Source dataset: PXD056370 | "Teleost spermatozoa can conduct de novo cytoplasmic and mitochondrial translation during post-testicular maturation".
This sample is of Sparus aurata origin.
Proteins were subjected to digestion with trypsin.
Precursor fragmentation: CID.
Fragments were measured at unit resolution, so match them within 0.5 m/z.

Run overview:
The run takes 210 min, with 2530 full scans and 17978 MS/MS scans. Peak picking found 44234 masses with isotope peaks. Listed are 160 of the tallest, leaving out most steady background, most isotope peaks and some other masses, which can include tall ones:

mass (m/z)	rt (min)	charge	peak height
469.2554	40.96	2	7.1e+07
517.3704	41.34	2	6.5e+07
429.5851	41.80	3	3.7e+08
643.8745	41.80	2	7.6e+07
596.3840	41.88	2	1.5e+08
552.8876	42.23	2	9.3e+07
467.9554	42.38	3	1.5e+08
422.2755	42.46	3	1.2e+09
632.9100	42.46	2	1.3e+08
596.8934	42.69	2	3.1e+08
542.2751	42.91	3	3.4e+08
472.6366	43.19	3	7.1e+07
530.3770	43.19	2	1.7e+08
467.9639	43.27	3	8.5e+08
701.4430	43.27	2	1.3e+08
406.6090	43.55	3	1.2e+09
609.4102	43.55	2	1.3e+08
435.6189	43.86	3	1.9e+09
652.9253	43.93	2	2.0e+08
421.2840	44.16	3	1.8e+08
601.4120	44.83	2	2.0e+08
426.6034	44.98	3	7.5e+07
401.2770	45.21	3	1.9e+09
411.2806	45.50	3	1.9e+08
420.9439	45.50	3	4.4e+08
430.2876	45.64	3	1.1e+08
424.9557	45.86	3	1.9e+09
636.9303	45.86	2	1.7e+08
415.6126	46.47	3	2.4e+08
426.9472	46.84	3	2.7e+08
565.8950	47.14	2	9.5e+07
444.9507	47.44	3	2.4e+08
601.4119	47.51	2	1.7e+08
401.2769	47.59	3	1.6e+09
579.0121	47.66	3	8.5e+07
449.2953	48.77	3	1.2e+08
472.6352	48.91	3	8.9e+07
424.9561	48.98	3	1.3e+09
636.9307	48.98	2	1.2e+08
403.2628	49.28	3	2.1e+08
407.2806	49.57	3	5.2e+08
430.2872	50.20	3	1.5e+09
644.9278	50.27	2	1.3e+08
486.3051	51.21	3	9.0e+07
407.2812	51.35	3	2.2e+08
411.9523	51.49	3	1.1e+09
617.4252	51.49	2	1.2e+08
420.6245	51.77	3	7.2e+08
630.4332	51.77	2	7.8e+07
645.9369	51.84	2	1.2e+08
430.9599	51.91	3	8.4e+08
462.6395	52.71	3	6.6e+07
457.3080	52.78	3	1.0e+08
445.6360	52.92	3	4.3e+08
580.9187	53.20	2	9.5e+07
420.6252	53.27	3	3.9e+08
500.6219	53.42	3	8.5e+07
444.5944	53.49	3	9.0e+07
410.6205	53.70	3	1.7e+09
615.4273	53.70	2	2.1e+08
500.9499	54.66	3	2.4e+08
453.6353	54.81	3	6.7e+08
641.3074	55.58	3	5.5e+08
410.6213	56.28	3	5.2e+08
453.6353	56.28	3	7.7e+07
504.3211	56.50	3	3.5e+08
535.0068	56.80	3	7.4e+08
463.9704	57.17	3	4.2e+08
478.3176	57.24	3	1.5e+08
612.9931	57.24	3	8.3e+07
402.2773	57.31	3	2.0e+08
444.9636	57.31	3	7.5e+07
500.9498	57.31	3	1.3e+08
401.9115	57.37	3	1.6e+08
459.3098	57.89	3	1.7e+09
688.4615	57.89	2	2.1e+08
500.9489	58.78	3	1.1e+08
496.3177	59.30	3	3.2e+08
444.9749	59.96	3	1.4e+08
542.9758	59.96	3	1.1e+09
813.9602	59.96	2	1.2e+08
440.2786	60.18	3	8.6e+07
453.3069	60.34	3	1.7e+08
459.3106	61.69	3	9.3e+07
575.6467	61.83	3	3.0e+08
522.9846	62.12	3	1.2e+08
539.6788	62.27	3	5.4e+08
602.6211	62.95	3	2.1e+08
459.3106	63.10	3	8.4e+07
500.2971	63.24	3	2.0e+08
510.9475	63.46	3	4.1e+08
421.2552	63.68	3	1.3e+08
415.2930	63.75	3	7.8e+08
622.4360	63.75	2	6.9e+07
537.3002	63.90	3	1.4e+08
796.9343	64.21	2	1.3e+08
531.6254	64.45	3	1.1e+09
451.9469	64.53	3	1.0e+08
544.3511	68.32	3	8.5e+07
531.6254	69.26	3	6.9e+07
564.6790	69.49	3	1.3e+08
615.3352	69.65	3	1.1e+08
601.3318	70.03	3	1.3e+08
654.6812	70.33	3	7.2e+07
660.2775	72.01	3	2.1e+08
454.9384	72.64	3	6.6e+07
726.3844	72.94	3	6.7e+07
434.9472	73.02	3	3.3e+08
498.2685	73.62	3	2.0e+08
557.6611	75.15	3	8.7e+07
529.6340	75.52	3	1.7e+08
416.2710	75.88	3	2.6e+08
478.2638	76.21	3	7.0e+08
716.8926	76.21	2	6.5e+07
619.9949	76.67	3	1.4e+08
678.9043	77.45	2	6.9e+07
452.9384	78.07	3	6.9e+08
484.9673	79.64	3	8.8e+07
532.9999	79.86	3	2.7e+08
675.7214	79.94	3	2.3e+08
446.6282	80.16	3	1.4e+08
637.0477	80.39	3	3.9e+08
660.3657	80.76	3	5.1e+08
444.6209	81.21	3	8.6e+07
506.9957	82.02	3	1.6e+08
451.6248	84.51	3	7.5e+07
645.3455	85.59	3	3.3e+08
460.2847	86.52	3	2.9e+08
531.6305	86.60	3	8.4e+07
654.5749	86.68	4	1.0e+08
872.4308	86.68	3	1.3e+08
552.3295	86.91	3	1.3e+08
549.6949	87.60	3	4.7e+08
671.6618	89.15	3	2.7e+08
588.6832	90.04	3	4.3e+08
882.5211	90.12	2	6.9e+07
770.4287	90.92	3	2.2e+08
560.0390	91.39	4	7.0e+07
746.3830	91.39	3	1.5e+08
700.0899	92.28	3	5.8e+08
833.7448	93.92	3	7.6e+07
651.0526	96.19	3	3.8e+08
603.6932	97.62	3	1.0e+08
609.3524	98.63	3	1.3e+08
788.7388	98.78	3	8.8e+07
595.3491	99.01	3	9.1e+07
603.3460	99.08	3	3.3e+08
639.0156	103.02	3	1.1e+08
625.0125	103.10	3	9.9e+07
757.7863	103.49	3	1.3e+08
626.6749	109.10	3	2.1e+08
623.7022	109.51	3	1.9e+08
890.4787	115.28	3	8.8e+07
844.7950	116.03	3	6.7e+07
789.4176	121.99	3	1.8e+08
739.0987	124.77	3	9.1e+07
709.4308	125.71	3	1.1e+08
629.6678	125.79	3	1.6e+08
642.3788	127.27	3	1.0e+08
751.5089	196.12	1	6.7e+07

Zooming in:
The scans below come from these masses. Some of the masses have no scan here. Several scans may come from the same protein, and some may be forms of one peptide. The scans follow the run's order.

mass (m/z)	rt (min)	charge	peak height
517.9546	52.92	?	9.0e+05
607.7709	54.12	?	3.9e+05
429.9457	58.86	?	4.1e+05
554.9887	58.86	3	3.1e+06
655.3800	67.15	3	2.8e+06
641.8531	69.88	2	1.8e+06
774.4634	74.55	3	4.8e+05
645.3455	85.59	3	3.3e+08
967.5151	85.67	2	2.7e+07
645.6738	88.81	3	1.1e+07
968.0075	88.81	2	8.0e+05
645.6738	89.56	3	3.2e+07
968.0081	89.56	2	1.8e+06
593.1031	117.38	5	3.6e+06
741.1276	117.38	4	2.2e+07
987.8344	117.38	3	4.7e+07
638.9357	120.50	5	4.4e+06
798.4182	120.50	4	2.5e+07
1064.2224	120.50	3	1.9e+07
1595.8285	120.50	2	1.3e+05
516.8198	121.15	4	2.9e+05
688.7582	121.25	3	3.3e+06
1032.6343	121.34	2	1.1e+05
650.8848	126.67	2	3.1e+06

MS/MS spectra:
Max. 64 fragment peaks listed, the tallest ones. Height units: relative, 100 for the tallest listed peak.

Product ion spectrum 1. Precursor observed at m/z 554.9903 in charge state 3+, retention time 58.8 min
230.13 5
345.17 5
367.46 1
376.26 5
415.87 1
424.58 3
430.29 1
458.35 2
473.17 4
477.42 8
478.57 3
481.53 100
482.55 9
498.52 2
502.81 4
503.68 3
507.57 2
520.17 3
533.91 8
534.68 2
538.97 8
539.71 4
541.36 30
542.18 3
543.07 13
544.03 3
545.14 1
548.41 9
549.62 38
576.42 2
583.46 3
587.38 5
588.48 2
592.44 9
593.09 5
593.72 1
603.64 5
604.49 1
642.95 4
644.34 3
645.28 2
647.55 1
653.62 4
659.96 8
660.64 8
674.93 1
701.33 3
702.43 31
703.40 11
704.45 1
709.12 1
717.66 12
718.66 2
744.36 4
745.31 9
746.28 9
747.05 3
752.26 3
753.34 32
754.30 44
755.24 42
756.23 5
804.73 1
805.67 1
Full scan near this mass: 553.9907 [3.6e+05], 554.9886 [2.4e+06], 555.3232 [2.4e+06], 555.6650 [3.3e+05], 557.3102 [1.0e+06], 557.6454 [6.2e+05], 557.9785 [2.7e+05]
Leading candidate: [TMT6plex]-DIEDNNK[TMT6plex]K[TMT6plex] 99%
Source protein: Coiled-coil domain-containing protein 39 (ccdc39, A0A671TW78)
Explained peaks: 345.17 (b1), 376.26 (y1), 481.53 (y4++), 538.97 (y5++), 587.38 (b3), 588.48 (b3 iso1), 644.34 (b7++), 659.96 (y7++), 702.43 (b4), 703.40 (b4 iso1)

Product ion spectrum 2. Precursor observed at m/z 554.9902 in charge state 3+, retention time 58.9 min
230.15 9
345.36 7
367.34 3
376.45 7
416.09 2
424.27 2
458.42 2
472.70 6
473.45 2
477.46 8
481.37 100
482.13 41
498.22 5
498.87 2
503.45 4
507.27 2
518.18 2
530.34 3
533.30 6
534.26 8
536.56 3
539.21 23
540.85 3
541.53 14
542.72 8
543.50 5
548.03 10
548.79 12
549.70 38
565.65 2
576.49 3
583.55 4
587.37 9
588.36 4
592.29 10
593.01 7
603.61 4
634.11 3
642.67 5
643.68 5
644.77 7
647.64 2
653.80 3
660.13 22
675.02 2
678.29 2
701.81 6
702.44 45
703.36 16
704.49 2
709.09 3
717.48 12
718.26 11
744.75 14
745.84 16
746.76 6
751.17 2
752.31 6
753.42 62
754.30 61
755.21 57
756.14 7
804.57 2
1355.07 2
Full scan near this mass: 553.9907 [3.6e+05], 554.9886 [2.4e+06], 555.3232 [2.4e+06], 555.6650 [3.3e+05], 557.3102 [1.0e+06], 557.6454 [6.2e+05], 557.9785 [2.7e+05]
The same precursor as scan 1 and at about the same time. Recurring here: scan 1's b1, b3, b4, y1, y4++, y5++ and y7++.
Leading candidate: [TMT6plex]-DIEDNNK[TMT6plex]K[TMT6plex] 99%
Source protein: Coiled-coil domain-containing protein 39 (ccdc39, A0A671TW78)
Explained peaks: 345.36 (b1), 367.34 (y2++), 376.45 (y1), 458.42 (b2), 481.37 (y4++), 539.21 (y5++), 587.37 (b3), 588.36 (b3 iso1), 603.61 (y6++), 660.13 (y7++), 702.44 (b4), 703.36 (b4 iso1)

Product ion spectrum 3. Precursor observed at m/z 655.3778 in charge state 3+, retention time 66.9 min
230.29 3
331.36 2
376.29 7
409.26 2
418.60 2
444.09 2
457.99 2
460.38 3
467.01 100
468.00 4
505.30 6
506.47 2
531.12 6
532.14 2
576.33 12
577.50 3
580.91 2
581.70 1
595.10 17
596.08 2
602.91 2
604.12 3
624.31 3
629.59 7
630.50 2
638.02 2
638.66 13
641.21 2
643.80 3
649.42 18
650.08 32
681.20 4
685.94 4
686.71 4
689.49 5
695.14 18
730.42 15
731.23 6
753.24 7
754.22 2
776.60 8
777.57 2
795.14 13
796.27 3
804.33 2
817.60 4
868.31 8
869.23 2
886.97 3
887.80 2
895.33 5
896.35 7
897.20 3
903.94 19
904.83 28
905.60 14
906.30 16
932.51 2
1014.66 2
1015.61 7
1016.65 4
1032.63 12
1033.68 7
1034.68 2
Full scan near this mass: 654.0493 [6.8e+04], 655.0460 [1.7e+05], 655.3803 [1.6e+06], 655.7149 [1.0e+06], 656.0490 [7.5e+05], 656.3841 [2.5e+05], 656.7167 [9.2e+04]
Leading candidate: [TMT6plex]-TEK[TMT6plex]DQQSLAEK[TMT6plex] 99%
Source protein: Coiled-coil domain-containing protein 39 (ccdc39, A0A671TW78)
Explained peaks: 376.29 (y1), 460.38 (b2), 467.01 (b4++), 505.30 (y2), 506.47 (y2 iso1), 576.33 (y3), 577.50 (y3 iso1), 595.10 (b6++), 638.66 (b7++), 649.42 (parent-H2O+++), 689.49 (y4), 695.14 (b8++), 730.42 (b9++), 776.60 (y5), 777.57 (y5 iso1), 795.14 (b10++), 1015.61 (y7-NH3), 1016.65 (y7-NH3 iso1), 1032.63 (y7), 1033.68 (y7 iso1)

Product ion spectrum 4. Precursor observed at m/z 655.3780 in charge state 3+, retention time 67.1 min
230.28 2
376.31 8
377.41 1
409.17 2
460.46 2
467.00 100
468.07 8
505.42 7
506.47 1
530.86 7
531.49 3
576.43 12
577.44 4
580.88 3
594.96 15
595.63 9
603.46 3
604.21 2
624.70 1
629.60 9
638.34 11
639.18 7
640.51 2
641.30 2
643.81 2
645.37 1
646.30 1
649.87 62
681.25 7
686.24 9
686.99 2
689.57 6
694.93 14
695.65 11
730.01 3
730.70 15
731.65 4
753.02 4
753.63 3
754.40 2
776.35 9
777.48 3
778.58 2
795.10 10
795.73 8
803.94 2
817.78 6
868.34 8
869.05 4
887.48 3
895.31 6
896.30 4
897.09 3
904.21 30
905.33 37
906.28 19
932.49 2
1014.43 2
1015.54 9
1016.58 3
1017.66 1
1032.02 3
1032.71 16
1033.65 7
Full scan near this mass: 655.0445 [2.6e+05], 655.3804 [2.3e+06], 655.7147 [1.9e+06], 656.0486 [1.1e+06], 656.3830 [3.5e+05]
The same precursor as scan 3 and at about the same time. Shared peaks include scan 3's b9++, b10++, y1, y2, y3, y4, y5 and y7.
Leading candidate: [TMT6plex]-TEK[TMT6plex]DQQSLAEK[TMT6plex] 99%
Source protein: Coiled-coil domain-containing protein 39 (ccdc39, A0A671TW78)
Explained peaks: 376.31 (y1), 377.41 (y1 iso1), 460.46 (b2), 467.00 (b4++), 505.42 (y2), 506.47 (y2 iso1), 530.86 (b5++), 576.43 (y3), 577.44 (y3 iso1), 594.96 (b6++), 629.60 (b7-H2O++), 638.34 (b7++), 649.87 (parent-H2O+++), 689.57 (y4), 694.93 (b8++), 730.70 (b9++), 753.02 (y9++), 776.35 (y5), 777.48 (y5 iso1), 795.10 (b10++), 1015.54 (y7-NH3), 1016.58 (y7-NH3 iso1), 1032.71 (y7), 1033.65 (y7 iso1)

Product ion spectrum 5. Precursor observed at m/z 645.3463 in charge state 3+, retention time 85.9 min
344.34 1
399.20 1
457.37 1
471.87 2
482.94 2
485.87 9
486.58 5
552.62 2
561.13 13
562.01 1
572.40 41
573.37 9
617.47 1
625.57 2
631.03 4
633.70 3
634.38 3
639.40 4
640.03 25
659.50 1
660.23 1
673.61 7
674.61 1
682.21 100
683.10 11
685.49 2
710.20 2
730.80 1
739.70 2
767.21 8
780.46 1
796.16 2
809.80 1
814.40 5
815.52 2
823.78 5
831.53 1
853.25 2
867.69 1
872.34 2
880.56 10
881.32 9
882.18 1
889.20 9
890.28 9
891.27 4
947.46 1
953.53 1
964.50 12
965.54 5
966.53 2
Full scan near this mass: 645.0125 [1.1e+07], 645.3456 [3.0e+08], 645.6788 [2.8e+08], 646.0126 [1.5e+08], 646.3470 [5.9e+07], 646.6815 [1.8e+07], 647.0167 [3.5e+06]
Leading candidate: [TMT6plex]-NLDIERPSYTNLNR 99%
Source protein: Tubulin alpha chain (LOC115585219, A0A671UZ00)
Explained peaks: 482.94 (y8++), 485.87 (b6++), 561.13 (y9++), 572.40 (b3), 573.37 (b3 iso1), 625.57 (y10++), 682.21 (y11++), 685.49 (b4), 767.21 (b11++), 814.40 (b5), 815.52 (b5 iso1), 823.78 (b12++), 880.56 (b13++), 964.50 (y8), 965.54 (y8 iso1)

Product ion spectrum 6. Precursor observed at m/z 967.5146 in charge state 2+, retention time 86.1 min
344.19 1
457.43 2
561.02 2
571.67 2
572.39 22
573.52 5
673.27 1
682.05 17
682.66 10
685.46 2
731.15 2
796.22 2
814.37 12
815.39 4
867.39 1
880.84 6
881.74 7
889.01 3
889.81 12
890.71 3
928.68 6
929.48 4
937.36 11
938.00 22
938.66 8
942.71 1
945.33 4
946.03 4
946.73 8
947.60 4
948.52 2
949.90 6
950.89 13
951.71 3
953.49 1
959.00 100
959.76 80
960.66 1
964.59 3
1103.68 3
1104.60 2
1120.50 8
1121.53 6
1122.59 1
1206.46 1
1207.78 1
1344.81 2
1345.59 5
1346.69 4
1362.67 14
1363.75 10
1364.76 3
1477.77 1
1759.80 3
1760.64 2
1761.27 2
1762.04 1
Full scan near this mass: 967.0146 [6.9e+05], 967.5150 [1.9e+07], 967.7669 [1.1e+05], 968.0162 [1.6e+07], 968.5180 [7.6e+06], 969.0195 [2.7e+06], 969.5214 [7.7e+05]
Same neutral mass as scan 5, at another charge and at about the same time. Shared peaks include scan 5's b3, b4, b5, y8 and y11++.
Leading candidate: [TMT6plex]-NLDIERPSYTNLNR 99%
Source protein: Tubulin alpha chain (LOC115585219, A0A671UZ00)
Explained peaks: 344.19 (b1), 457.43 (b2), 572.39 (b3), 573.52 (b3 iso1), 682.05 (y11++), 685.46 (b4), 814.37 (b5), 815.39 (b5 iso1), 953.49 (b6-NH3), 964.59 (y8), 1103.68 (y9-NH3), 1104.60 (y9-NH3 iso1), 1120.50 (y9), 1121.53 (y9 iso1), 1344.81 (y11-H2O), 1345.59 (y11-NH3), 1346.69 (y11-NH3 iso1), 1362.67 (y11), 1363.75 (y11 iso1), 1759.80 (b13), 1760.64 (b13 iso1)

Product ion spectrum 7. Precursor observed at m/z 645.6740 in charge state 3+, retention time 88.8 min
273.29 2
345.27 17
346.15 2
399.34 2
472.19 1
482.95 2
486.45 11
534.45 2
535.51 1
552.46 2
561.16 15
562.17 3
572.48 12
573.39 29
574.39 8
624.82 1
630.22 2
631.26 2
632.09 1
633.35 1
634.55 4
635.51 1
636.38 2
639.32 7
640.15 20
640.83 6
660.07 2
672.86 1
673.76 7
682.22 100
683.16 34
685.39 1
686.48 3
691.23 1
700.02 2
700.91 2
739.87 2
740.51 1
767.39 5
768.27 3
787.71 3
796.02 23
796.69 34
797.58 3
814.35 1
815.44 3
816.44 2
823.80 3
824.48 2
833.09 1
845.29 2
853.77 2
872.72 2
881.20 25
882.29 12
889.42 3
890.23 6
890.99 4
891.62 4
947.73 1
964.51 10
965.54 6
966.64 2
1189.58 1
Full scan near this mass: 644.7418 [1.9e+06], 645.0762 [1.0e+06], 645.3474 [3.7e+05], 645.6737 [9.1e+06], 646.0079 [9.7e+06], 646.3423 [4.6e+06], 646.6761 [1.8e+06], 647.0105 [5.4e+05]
Relative to scan 5, this peptide measures about 0.98 Da heavier. Recurring here: that scan's b11++, y8, y8++, y9++ and y11++.
Leading candidate: [TMT6plex]-N[Deamidated]LDIERPSYTNLNR 85% / [TMT6plex]-NLDIERPSYTN[Deamidated]LNR 5%
The peaks do not settle the modification site.
Source protein: Tubulin alpha chain (LOC115585219, A0A671UZ00)
Explained peaks (best match): 345.27 (b1), 482.95 (y8++), 486.45 (b6++), 561.16 (y9++), 573.39 (b3), 574.39 (b3 iso1), 640.15 (parent-H2O+++), 682.22 (y11++), 686.48 (b4), 767.39 (b11++), 796.02 (y13++), 881.20 (b13++), 964.51 (y8), 965.54 (y8 iso1)

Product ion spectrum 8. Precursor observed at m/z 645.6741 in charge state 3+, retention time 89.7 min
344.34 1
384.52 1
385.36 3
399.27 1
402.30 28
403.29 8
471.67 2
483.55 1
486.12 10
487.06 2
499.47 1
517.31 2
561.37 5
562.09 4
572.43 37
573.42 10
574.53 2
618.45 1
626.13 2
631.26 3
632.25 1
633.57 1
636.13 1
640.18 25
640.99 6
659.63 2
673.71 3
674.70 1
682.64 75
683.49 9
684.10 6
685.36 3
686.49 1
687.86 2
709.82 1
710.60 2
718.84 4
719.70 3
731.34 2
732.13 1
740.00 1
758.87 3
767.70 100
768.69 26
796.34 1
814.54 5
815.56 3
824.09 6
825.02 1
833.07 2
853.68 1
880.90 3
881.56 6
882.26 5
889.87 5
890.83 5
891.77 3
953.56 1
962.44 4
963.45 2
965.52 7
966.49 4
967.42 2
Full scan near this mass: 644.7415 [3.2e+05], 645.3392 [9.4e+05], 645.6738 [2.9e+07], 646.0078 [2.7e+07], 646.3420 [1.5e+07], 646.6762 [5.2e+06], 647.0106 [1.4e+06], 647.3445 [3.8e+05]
Same precursor as scan 7. A modification may sit on another residue here, which would move the fragments between the two sites. Shared peaks include that scan's b6++, b11++, y9++ and y11++.
Leading candidate: [TMT6plex]-NLDIERPSYTN[Deamidated]LNR 98%
Source protein: Tubulin alpha chain (LOC115585219, A0A671UZ00)
Explained peaks: 402.30 (y3), 403.29 (y3 iso1), 486.12 (b6++), 561.37 (y9++), 572.43 (b3), 573.42 (b3 iso1), 626.13 (y10++), 659.63 (b9++), 682.64 (y11++), 685.36 (b4), 686.49 (b4 iso1), 767.70 (b11++), 814.54 (b5), 815.56 (b5 iso1), 824.09 (b12++), 965.52 (y8), 966.49 (y8 iso1)

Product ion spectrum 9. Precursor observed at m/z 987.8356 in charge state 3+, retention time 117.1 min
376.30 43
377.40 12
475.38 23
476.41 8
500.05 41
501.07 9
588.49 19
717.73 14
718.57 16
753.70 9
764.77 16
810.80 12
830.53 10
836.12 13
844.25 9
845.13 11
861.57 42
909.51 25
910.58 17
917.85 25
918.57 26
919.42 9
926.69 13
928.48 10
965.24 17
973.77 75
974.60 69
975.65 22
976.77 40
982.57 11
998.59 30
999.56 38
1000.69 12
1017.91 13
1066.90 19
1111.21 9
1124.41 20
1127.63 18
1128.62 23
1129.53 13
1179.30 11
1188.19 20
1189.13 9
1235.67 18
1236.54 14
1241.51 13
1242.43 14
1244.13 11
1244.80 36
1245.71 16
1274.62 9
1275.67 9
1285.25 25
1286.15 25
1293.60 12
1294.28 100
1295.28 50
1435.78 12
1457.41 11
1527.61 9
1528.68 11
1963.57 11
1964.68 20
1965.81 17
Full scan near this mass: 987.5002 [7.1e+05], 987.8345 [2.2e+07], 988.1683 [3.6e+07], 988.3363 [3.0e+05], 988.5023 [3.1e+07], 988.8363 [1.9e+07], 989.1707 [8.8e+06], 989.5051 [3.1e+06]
Leading candidate: AYHEQLSVAEITNAC[Carbamidomethyl]FEPANQLVK[TMT6plex] 99%
Source protein: Tubulin alpha chain (LOC115585219, A0A671UZ00)
Explained peaks: 376.30 (y1), 377.40 (y1 iso1), 475.38 (y2), 476.41 (y2 iso1), 500.05 (y7++), 588.49 (y3), 753.70 (y11++), 764.77 (b14++), 810.80 (y12++), 830.53 (y5), 844.25 (b15++), 917.85 (y14++ or b16++), 928.48 (b8), 973.77 (b17-H2O++ or y15-NH3++), 998.59 (y7), 999.56 (b9), 1000.69 (b9 iso1), 1017.91 (y16++), 1066.90 (b19++ or y17++), 1127.63 (y8), 1128.62 (b10), 1129.53 (b10 iso1), 1244.13 (b22++), 1293.60 (b23++)

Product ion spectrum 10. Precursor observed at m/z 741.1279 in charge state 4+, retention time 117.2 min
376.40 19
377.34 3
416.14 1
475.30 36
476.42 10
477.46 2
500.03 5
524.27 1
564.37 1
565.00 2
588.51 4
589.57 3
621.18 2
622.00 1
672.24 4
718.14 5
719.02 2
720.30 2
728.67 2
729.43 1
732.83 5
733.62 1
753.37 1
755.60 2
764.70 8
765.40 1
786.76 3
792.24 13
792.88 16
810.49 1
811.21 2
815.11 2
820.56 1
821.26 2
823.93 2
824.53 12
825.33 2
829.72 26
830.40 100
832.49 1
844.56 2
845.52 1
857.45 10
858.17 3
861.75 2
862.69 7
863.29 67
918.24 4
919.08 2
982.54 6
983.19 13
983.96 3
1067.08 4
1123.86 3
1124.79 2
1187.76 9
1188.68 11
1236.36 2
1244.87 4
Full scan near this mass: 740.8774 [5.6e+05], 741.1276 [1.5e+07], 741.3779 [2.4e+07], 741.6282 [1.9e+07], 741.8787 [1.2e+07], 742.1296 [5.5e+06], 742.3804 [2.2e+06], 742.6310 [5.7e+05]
Same neutral mass as scan 9, in a different charge state and at about the same time. Recurring here: that scan's b14++, b15++, y1, y2, y3, y5 and y7++.
Leading candidate: AYHEQLSVAEITNAC[Carbamidomethyl]FEPANQLVK[TMT6plex] 99%
Source protein: Tubulin alpha chain (LOC115585219, A0A671UZ00)
Explained peaks: 376.40 (y1), 377.34 (y1 iso1), 475.30 (y2), 476.42 (y2 iso1), 500.03 (y7++), 588.51 (y3), 672.24 (b12++), 718.14 (y10++), 755.60 (b14-H2O++), 764.70 (b14++), 829.72 (b7), 830.40 (y5), 844.56 (b15++), 1123.86 (b20++), 1187.76 (b21++)

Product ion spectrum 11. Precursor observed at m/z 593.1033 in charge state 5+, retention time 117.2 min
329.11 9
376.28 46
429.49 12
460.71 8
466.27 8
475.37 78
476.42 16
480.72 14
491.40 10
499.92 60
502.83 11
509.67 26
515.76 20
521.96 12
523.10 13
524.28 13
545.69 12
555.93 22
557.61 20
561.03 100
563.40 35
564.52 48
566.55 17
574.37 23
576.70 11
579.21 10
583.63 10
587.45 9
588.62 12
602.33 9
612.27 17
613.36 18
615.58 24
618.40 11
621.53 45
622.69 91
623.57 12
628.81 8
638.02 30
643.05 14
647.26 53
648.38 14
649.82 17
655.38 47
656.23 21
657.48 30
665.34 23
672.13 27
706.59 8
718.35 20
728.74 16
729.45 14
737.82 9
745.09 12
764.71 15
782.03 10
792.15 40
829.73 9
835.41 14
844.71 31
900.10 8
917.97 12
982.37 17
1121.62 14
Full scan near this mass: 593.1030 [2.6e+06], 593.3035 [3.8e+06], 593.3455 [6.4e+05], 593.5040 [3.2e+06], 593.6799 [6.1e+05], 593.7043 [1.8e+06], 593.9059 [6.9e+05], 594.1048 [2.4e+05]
The same neutral mass as scan 10, at another charge and at about the same time. The peaks in common include scan 10's b12++, b14++, b15++, y1, y2, y3 and y7++.
Leading candidate: AYHEQLSVAEITNAC[Carbamidomethyl]FEPANQLVK[TMT6plex] 99%
Source protein: Tubulin alpha chain (LOC115585219, A0A671UZ00)
Explained peaks: 376.28 (y1), 475.37 (y2), 476.42 (y2 iso1), 499.92 (y7++), 564.52 (y8++ or b10++), 588.62 (y3), 621.53 (b11++), 638.02 (y9++), 672.13 (b12++), 764.71 (b14++), 844.71 (b15++), 917.97 (b16++ or y14++)

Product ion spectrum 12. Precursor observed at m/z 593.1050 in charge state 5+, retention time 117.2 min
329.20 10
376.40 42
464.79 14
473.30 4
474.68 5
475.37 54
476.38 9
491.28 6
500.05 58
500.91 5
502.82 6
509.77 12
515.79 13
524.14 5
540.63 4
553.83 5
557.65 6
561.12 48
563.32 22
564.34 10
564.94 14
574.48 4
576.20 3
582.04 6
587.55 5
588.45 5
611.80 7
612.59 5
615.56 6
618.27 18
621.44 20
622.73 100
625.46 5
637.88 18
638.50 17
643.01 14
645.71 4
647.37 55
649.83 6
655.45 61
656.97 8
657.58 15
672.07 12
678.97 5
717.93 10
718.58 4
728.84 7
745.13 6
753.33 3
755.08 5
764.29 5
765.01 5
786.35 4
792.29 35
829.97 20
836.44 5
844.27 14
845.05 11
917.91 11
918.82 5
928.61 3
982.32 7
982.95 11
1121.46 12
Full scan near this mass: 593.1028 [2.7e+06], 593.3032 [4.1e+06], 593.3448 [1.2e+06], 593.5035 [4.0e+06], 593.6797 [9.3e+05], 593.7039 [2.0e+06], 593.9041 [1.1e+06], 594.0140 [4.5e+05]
Same neutral mass as scan 9, at another charge and at about the same time. Recurring here: scan 9's b8, b14++, b15++, y1 and y2.
Leading candidate: AYHEQLSVAEITNAC[Carbamidomethyl]FEPANQLVK[TMT6plex] 99%
Source protein: Tubulin alpha chain (LOC115585219, A0A671UZ00)
Explained peaks: 376.40 (y1), 464.79 (b8++), 475.37 (y2), 476.38 (y2 iso1), 500.05 (y7++ or b9++), 564.94 (b10++), 621.44 (b11++), 637.88 (y9++), 672.07 (b12++), 717.93 (y10++), 728.84 (b13++), 764.29 (b14++), 844.27 (b15++), 917.91 (b16++ or y14++), 928.61 (b8), 982.95 (b17++)

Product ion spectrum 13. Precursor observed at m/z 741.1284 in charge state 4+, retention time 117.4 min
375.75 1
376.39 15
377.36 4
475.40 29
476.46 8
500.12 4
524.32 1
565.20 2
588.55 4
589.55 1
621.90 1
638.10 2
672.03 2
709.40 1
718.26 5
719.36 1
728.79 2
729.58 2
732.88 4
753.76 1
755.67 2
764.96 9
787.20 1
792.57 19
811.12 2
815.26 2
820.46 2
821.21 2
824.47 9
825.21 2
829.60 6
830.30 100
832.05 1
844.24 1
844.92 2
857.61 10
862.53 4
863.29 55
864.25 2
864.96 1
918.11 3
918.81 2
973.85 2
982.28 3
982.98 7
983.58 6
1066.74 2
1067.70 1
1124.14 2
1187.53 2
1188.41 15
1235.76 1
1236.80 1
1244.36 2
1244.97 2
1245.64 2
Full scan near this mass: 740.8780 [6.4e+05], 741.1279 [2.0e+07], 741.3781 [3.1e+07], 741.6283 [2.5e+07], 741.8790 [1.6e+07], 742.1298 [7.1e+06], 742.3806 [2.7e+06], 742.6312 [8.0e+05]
Same neutral mass as scan 9, in a different charge state and at about the same time. Recurring here: that scan's y1, y2 and y3.
Leading candidate: AYHEQLSVAEITNAC[Carbamidomethyl]FEPANQLVK[TMT6plex] 99%
Source protein: Tubulin alpha chain (LOC115585219, A0A671UZ00)
Explained peaks: 376.39 (y1), 377.36 (y1 iso1), 475.40 (y2), 476.46 (y2 iso1), 588.55 (y3), 589.55 (y3 iso1), 672.03 (b12++), 718.26 (y10++), 829.60 (b7), 982.28 (y15++), 1066.74 (b19++)

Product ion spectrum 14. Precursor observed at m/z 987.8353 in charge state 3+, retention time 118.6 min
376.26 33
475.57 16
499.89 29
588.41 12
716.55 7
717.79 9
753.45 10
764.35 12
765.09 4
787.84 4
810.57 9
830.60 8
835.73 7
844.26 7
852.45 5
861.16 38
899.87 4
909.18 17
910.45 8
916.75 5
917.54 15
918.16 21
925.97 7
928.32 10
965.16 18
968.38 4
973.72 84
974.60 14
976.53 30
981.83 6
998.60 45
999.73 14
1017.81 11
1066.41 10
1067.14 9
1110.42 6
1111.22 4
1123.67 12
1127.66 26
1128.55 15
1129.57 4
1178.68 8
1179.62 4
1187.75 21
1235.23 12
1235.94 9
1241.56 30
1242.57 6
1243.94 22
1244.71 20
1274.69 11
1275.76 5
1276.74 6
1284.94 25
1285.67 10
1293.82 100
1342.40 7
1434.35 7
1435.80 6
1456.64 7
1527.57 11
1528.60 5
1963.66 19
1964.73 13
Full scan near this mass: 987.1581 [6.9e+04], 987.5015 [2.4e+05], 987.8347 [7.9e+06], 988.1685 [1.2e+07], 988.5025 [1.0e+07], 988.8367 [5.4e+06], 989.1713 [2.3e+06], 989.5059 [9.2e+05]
The same neutral mass as scan 13, at another charge. Recurring here: scan 13's b19++, y1, y3 and y10++.
Leading candidate: AYHEQLSVAEITNAC[Carbamidomethyl]FEPANQLVK[TMT6plex] 99%
Source protein: Tubulin alpha chain (LOC115585219, A0A671UZ00)
Explained peaks: 376.26 (y1), 499.89 (y7++), 588.41 (y3), 716.55 (y4), 717.79 (y10++), 753.45 (y11++), 764.35 (b14++), 810.57 (y12++), 830.60 (y5), 844.26 (b15++), 861.16 (y13++), 910.45 (b8-H2O), 917.54 (y14++), 918.16 (b16++), 928.32 (b8), 973.72 (b17-H2O++ or y15-NH3++), 998.60 (y7), 999.73 (y7 iso1), 1017.81 (y16++), 1066.41 (b19++), 1067.14 (y17++), 1123.67 (b20++), 1127.66 (y8), 1178.68 (b21-H2O++), 1187.75 (b21++), 1235.23 (b22-H2O++), 1241.56 (b11), 1242.57 (b11 iso1), 1243.94 (b22++), 1274.69 (y9), 1275.76 (y9 iso1), 1293.82 (b23++), 1456.64 (b13)

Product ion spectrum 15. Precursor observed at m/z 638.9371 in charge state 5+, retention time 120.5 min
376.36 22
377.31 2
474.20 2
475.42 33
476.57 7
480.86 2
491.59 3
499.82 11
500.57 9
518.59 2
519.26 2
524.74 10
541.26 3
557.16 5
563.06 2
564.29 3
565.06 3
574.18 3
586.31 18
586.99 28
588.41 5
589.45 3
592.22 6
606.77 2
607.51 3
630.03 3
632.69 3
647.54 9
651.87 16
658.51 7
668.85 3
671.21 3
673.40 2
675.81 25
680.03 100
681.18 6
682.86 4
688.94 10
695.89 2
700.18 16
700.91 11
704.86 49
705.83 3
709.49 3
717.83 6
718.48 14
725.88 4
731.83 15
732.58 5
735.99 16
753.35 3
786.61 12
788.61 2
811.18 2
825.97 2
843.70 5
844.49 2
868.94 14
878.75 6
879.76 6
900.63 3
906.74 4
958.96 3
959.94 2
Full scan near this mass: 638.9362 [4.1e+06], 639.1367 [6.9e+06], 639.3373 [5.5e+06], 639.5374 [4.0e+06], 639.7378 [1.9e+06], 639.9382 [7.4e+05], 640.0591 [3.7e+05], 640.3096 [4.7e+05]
Compared with scan 12, the neutral mass is about 229.16 Da heavier. Shared peaks include scan 12's y1 and y2. Shifted by that mass, divided by the ion's charge: that scan's b11++ to 735.99, b12++ to 786.61.
Leading candidate: [TMT6plex]-AYHEQLSVAEITNAC[Carbamidomethyl]FEPANQLVK[TMT6plex] 90%
Source protein: Tubulin alpha chain (LOC115585219, A0A671UZ00)
Explained peaks: 376.36 (y1), 377.31 (y1 iso1), 475.42 (y2), 476.57 (y2 iso1), 499.82 (y7++), 588.41 (y3), 735.99 (b11++), 786.61 (b12++)

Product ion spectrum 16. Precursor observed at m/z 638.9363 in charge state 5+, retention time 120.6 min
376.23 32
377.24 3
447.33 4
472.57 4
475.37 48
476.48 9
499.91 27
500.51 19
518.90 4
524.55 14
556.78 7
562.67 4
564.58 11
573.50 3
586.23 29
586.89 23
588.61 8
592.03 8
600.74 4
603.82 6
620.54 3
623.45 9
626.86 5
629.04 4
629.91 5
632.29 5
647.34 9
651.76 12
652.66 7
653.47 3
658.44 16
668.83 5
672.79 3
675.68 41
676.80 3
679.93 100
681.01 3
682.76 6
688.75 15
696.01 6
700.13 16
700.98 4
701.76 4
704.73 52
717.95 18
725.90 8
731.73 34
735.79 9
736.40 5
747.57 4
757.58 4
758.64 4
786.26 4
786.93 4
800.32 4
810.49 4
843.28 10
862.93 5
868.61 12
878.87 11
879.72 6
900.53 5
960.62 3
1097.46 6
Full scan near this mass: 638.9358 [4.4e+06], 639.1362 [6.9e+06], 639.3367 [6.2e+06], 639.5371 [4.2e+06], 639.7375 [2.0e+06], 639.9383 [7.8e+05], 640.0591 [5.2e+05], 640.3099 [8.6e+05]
Same precursor as scan 15 and at about the same time. Recurring here: scan 15's b11++, y1, y2, y3 and y7++.
Leading candidate: [TMT6plex]-AYHEQLSVAEITNAC[Carbamidomethyl]FEPANQLVK[TMT6plex] 90%
Source protein: Tubulin alpha chain (LOC115585219, A0A671UZ00)
Explained peaks: 376.23 (y1), 377.24 (y1 iso1), 475.37 (y2), 476.48 (y2 iso1), 499.91 (y7++), 564.58 (y8++), 588.61 (y3), 717.95 (y10++), 735.79 (b11++), 810.49 (y12++), 843.28 (b13++), 878.87 (b14++)

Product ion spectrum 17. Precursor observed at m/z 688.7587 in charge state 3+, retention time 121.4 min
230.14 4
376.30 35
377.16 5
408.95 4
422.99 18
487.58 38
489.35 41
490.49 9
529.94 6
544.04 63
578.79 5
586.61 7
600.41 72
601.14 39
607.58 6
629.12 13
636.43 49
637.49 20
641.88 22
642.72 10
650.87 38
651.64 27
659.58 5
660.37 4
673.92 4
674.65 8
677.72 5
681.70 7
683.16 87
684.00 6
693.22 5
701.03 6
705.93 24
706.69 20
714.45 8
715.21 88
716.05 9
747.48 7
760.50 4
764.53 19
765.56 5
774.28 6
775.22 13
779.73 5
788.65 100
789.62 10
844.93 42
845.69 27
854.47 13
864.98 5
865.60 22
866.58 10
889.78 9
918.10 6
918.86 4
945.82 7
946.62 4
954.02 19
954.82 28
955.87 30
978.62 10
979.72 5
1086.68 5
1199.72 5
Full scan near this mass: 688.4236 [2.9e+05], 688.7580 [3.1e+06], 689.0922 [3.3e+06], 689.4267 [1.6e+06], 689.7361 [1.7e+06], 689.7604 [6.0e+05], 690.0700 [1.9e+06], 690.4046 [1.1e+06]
Leading candidate: [TMT6plex]-QK[TMT6plex]EEILTQFLK[TMT6plex] 99%
Source protein: Dynein regulatory complex subunit 2 (A0A671V010)
Explained peaks: 376.30 (y1), 377.16 (y1 iso1), 422.99 (b3++), 487.58 (b4++), 489.35 (y2), 490.49 (y2 iso1), 544.04 (b5++), 600.41 (b6++), 636.43 (y3), 637.49 (y3 iso1), 641.88 (b7-H2O++), 650.87 (b7++), 683.16 (parent-H2O+++), 705.93 (b8-H2O++), 715.21 (b8++), 747.48 (y4-NH3), 764.53 (y4), 765.56 (y4 iso1), 788.65 (b9++), 844.93 (b10++), 854.47 (y10++), 865.60 (y5), 866.58 (y5 iso1), 978.62 (y6), 979.72 (y6 iso1), 1086.68 (b5), 1199.72 (b6)

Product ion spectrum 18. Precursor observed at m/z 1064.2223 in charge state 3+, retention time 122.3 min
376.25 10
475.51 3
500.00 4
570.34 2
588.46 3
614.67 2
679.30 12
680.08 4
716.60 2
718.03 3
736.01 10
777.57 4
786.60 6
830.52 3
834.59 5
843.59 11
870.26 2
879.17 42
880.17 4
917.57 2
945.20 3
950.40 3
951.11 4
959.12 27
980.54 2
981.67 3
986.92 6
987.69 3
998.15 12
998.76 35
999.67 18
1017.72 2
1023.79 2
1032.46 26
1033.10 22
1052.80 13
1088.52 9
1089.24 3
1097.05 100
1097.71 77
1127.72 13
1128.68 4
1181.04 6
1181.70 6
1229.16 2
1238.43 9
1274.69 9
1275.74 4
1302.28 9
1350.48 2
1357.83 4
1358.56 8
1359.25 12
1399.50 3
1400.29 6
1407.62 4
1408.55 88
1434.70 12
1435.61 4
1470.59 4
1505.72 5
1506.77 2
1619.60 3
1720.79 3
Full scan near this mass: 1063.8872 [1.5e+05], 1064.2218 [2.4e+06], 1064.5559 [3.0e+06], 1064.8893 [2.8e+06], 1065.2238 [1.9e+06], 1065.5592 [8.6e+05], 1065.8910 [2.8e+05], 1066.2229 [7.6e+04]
Same neutral mass as scan 16, in a different charge state, but 2 min later. Recurring here: that scan's b11++, b13++, b14++, y1, y2, y3, y7++ and y10++.
Leading candidate: [TMT6plex]-AYHEQLSVAEITNAC[Carbamidomethyl]FEPANQLVK[TMT6plex] 99%
Source protein: Tubulin alpha chain (LOC115585219, A0A671UZ00)
Explained peaks: 376.25 (y1), 475.51 (y2), 500.00 (y7++), 570.34 (y3-H2O), 588.46 (y3), 679.30 (b10++), 716.60 (y4), 718.03 (y10++), 736.01 (b11++), 777.57 (b12-H2O++), 786.60 (b12++), 830.52 (y5), 834.59 (b13-H2O++), 843.59 (b13++), 879.17 (b14++), 917.57 (y14++), 959.12 (b15++), 980.54 (y7-H2O), 981.67 (y7-NH3), 998.76 (y7), 999.67 (y7 iso1), 1017.72 (y16++), 1032.46 (b16++), 1097.05 (b17++), 1127.72 (y8), 1128.68 (y8 iso1), 1181.04 (b19++), 1238.43 (b20++), 1274.69 (y9), 1275.74 (y9 iso1), 1302.28 (b21++), 1357.83 (b10), 1358.56 (b22++), 1408.55 (b23++), 1434.70 (y10), 1435.61 (y10 iso1), 1470.59 (b11), 1505.72 (y11), 1506.77 (y11 iso1), 1720.79 (y13)

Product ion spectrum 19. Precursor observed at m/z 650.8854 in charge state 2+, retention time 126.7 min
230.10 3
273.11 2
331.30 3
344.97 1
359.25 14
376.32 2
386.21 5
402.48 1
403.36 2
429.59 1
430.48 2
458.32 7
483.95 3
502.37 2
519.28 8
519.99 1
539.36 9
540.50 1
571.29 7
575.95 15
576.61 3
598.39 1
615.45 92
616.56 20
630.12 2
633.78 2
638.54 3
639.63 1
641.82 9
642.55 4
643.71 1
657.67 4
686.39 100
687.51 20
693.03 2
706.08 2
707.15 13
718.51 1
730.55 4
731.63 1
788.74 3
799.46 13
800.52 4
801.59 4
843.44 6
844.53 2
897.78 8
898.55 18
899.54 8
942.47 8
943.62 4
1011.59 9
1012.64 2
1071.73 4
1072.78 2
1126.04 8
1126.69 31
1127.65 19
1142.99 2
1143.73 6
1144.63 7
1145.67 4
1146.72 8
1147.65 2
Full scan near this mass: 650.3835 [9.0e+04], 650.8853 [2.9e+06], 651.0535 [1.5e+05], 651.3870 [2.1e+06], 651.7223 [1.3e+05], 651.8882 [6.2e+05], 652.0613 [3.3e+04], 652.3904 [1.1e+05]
Leading candidate: [TMT6plex]-EVIDLVLDR 99%
Source protein: a variant or close relative of Tubulin alpha chain (LOC115585219, A0A671UZ00)
Explained peaks: 331.30 (a1), 359.25 (b1), 386.21 (y3-NH3), 403.36 (y3), 458.32 (b2), 571.29 (b3), 615.45 (y5), 616.56 (y5 iso1), 641.82 (parent-H2O++), 686.39 (b4), 687.51 (b4 iso1), 730.55 (y6), 731.63 (y6 iso1), 799.46 (b5), 800.52 (b5 iso1), 843.44 (y7), 844.53 (y7 iso1), 898.55 (b6), 899.54 (b6 iso1), 942.47 (y8), 943.62 (y8 iso1), 1011.59 (b7), 1012.64 (b7 iso1), 1126.69 (b8), 1127.65 (b8 iso1)

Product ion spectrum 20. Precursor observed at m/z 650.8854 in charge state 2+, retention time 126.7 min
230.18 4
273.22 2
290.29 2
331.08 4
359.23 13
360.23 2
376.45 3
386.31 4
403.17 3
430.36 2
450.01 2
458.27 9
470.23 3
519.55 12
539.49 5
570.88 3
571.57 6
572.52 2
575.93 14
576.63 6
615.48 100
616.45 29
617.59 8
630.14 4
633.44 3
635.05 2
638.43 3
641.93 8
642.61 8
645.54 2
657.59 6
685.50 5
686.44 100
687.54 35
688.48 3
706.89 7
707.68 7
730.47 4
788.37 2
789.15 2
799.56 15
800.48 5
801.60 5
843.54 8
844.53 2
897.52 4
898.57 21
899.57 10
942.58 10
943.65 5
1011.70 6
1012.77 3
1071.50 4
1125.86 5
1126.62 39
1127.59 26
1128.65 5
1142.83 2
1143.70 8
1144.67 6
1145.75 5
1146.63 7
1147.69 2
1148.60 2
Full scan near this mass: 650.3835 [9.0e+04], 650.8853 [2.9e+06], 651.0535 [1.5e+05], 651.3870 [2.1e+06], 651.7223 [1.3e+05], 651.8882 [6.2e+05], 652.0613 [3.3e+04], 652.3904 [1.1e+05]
The same precursor as scan 19 and at about the same time. The peaks in common include that scan's b6, b7, b8, y3, y5, y6, y7 and y8.
Leading candidate: [TMT6plex]-EVIDLVLDR 99%
Source protein: a variant or close relative of Tubulin alpha chain (LOC115585219, A0A671UZ00)
Explained peaks: 273.22 (y2-NH3), 290.29 (y2), 359.23 (b1), 360.23 (b1 iso1), 386.31 (y3-NH3), 403.17 (y3), 430.36 (a2), 458.27 (b2), 615.48 (y5), 616.45 (y5 iso1), 641.93 (parent-H2O++), 686.44 (b4), 687.54 (b4 iso1), 730.47 (y6), 799.56 (b5), 800.48 (b5 iso1), 843.54 (y7), 844.53 (y7 iso1), 898.57 (b6), 899.57 (b6 iso1), 942.58 (y8), 943.65 (y8 iso1), 1011.70 (b7), 1012.77 (b7 iso1), 1126.62 (b8), 1127.59 (b8 iso1)

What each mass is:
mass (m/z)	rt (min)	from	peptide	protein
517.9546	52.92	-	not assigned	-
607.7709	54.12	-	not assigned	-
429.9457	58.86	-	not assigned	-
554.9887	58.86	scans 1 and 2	[TMT6plex]-DIEDNNK[TMT6plex]K[TMT6plex]	ccdc39
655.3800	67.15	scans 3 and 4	[TMT6plex]-TEK[TMT6plex]DQQSLAEK[TMT6plex]	ccdc39
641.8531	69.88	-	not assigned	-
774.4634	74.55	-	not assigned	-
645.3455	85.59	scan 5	[TMT6plex]-NLDIERPSYTNLNR	Tubulin alpha chain (A0A671UZ00)
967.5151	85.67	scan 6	[TMT6plex]-NLDIERPSYTNLNR	Tubulin alpha chain (A0A671UZ00)
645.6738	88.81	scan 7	[TMT6plex]-N[Deamidated]LDIERPSYTNLNR (site uncertain)	Tubulin alpha chain (A0A671UZ00)
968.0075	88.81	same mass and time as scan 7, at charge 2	[TMT6plex]-N[Deamidated]LDIERPSYTNLNR (site uncertain)	Tubulin alpha chain (A0A671UZ00)
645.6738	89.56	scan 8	[TMT6plex]-NLDIERPSYTN[Deamidated]LNR	Tubulin alpha chain (A0A671UZ00)
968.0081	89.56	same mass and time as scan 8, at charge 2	[TMT6plex]-NLDIERPSYTN[Deamidated]LNR	Tubulin alpha chain (A0A671UZ00)
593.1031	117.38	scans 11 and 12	AYHEQLSVAEITNAC[Carbamidomethyl]FEPANQLVK[TMT6plex]	Tubulin alpha chain (A0A671UZ00)
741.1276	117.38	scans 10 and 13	AYHEQLSVAEITNAC[Carbamidomethyl]FEPANQLVK[TMT6plex]	Tubulin alpha chain (A0A671UZ00)
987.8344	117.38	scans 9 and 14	AYHEQLSVAEITNAC[Carbamidomethyl]FEPANQLVK[TMT6plex]	Tubulin alpha chain (A0A671UZ00)
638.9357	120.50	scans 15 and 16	[TMT6plex]-AYHEQLSVAEITNAC[Carbamidomethyl]FEPANQLVK[TMT6plex]	Tubulin alpha chain (A0A671UZ00)
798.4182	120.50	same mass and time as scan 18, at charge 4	[TMT6plex]-AYHEQLSVAEITNAC[Carbamidomethyl]FEPANQLVK[TMT6plex]	Tubulin alpha chain (A0A671UZ00)
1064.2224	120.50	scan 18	[TMT6plex]-AYHEQLSVAEITNAC[Carbamidomethyl]FEPANQLVK[TMT6plex]	Tubulin alpha chain (A0A671UZ00)
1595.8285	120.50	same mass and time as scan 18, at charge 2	[TMT6plex]-AYHEQLSVAEITNAC[Carbamidomethyl]FEPANQLVK[TMT6plex]	Tubulin alpha chain (A0A671UZ00)
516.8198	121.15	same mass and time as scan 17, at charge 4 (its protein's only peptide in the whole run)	[TMT6plex]-QK[TMT6plex]EEILTQFLK[TMT6plex]	Dynein regulatory complex subunit 2 (A0A671V010) (rests on one peptide)
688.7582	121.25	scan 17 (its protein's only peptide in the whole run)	[TMT6plex]-QK[TMT6plex]EEILTQFLK[TMT6plex]	Dynein regulatory complex subunit 2 (A0A671V010) (rests on one peptide)
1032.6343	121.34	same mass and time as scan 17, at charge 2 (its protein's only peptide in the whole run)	[TMT6plex]-QK[TMT6plex]EEILTQFLK[TMT6plex]	Dynein regulatory complex subunit 2 (A0A671V010) (rests on one peptide)
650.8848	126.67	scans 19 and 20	[TMT6plex]-EVIDLVLDR	a variant or close relative of Tubulin alpha chain (A0A671UZ00)

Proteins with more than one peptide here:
- Scans 1, 2, 3 and 4: 2 peptides of Coiled-coil domain-containing protein 39 (ccdc39, A0A671TW78). These scans cover residues 107-117 and 341-348 of its 951 residues.
- Scans 5, 6, 7, 8, 9, 10, 11, 12, 13, 14, 15, 16, 18, 19 and 20: 3 peptides of Tubulin alpha chain (LOC115585219, A0A671UZ00) or of its close relatives.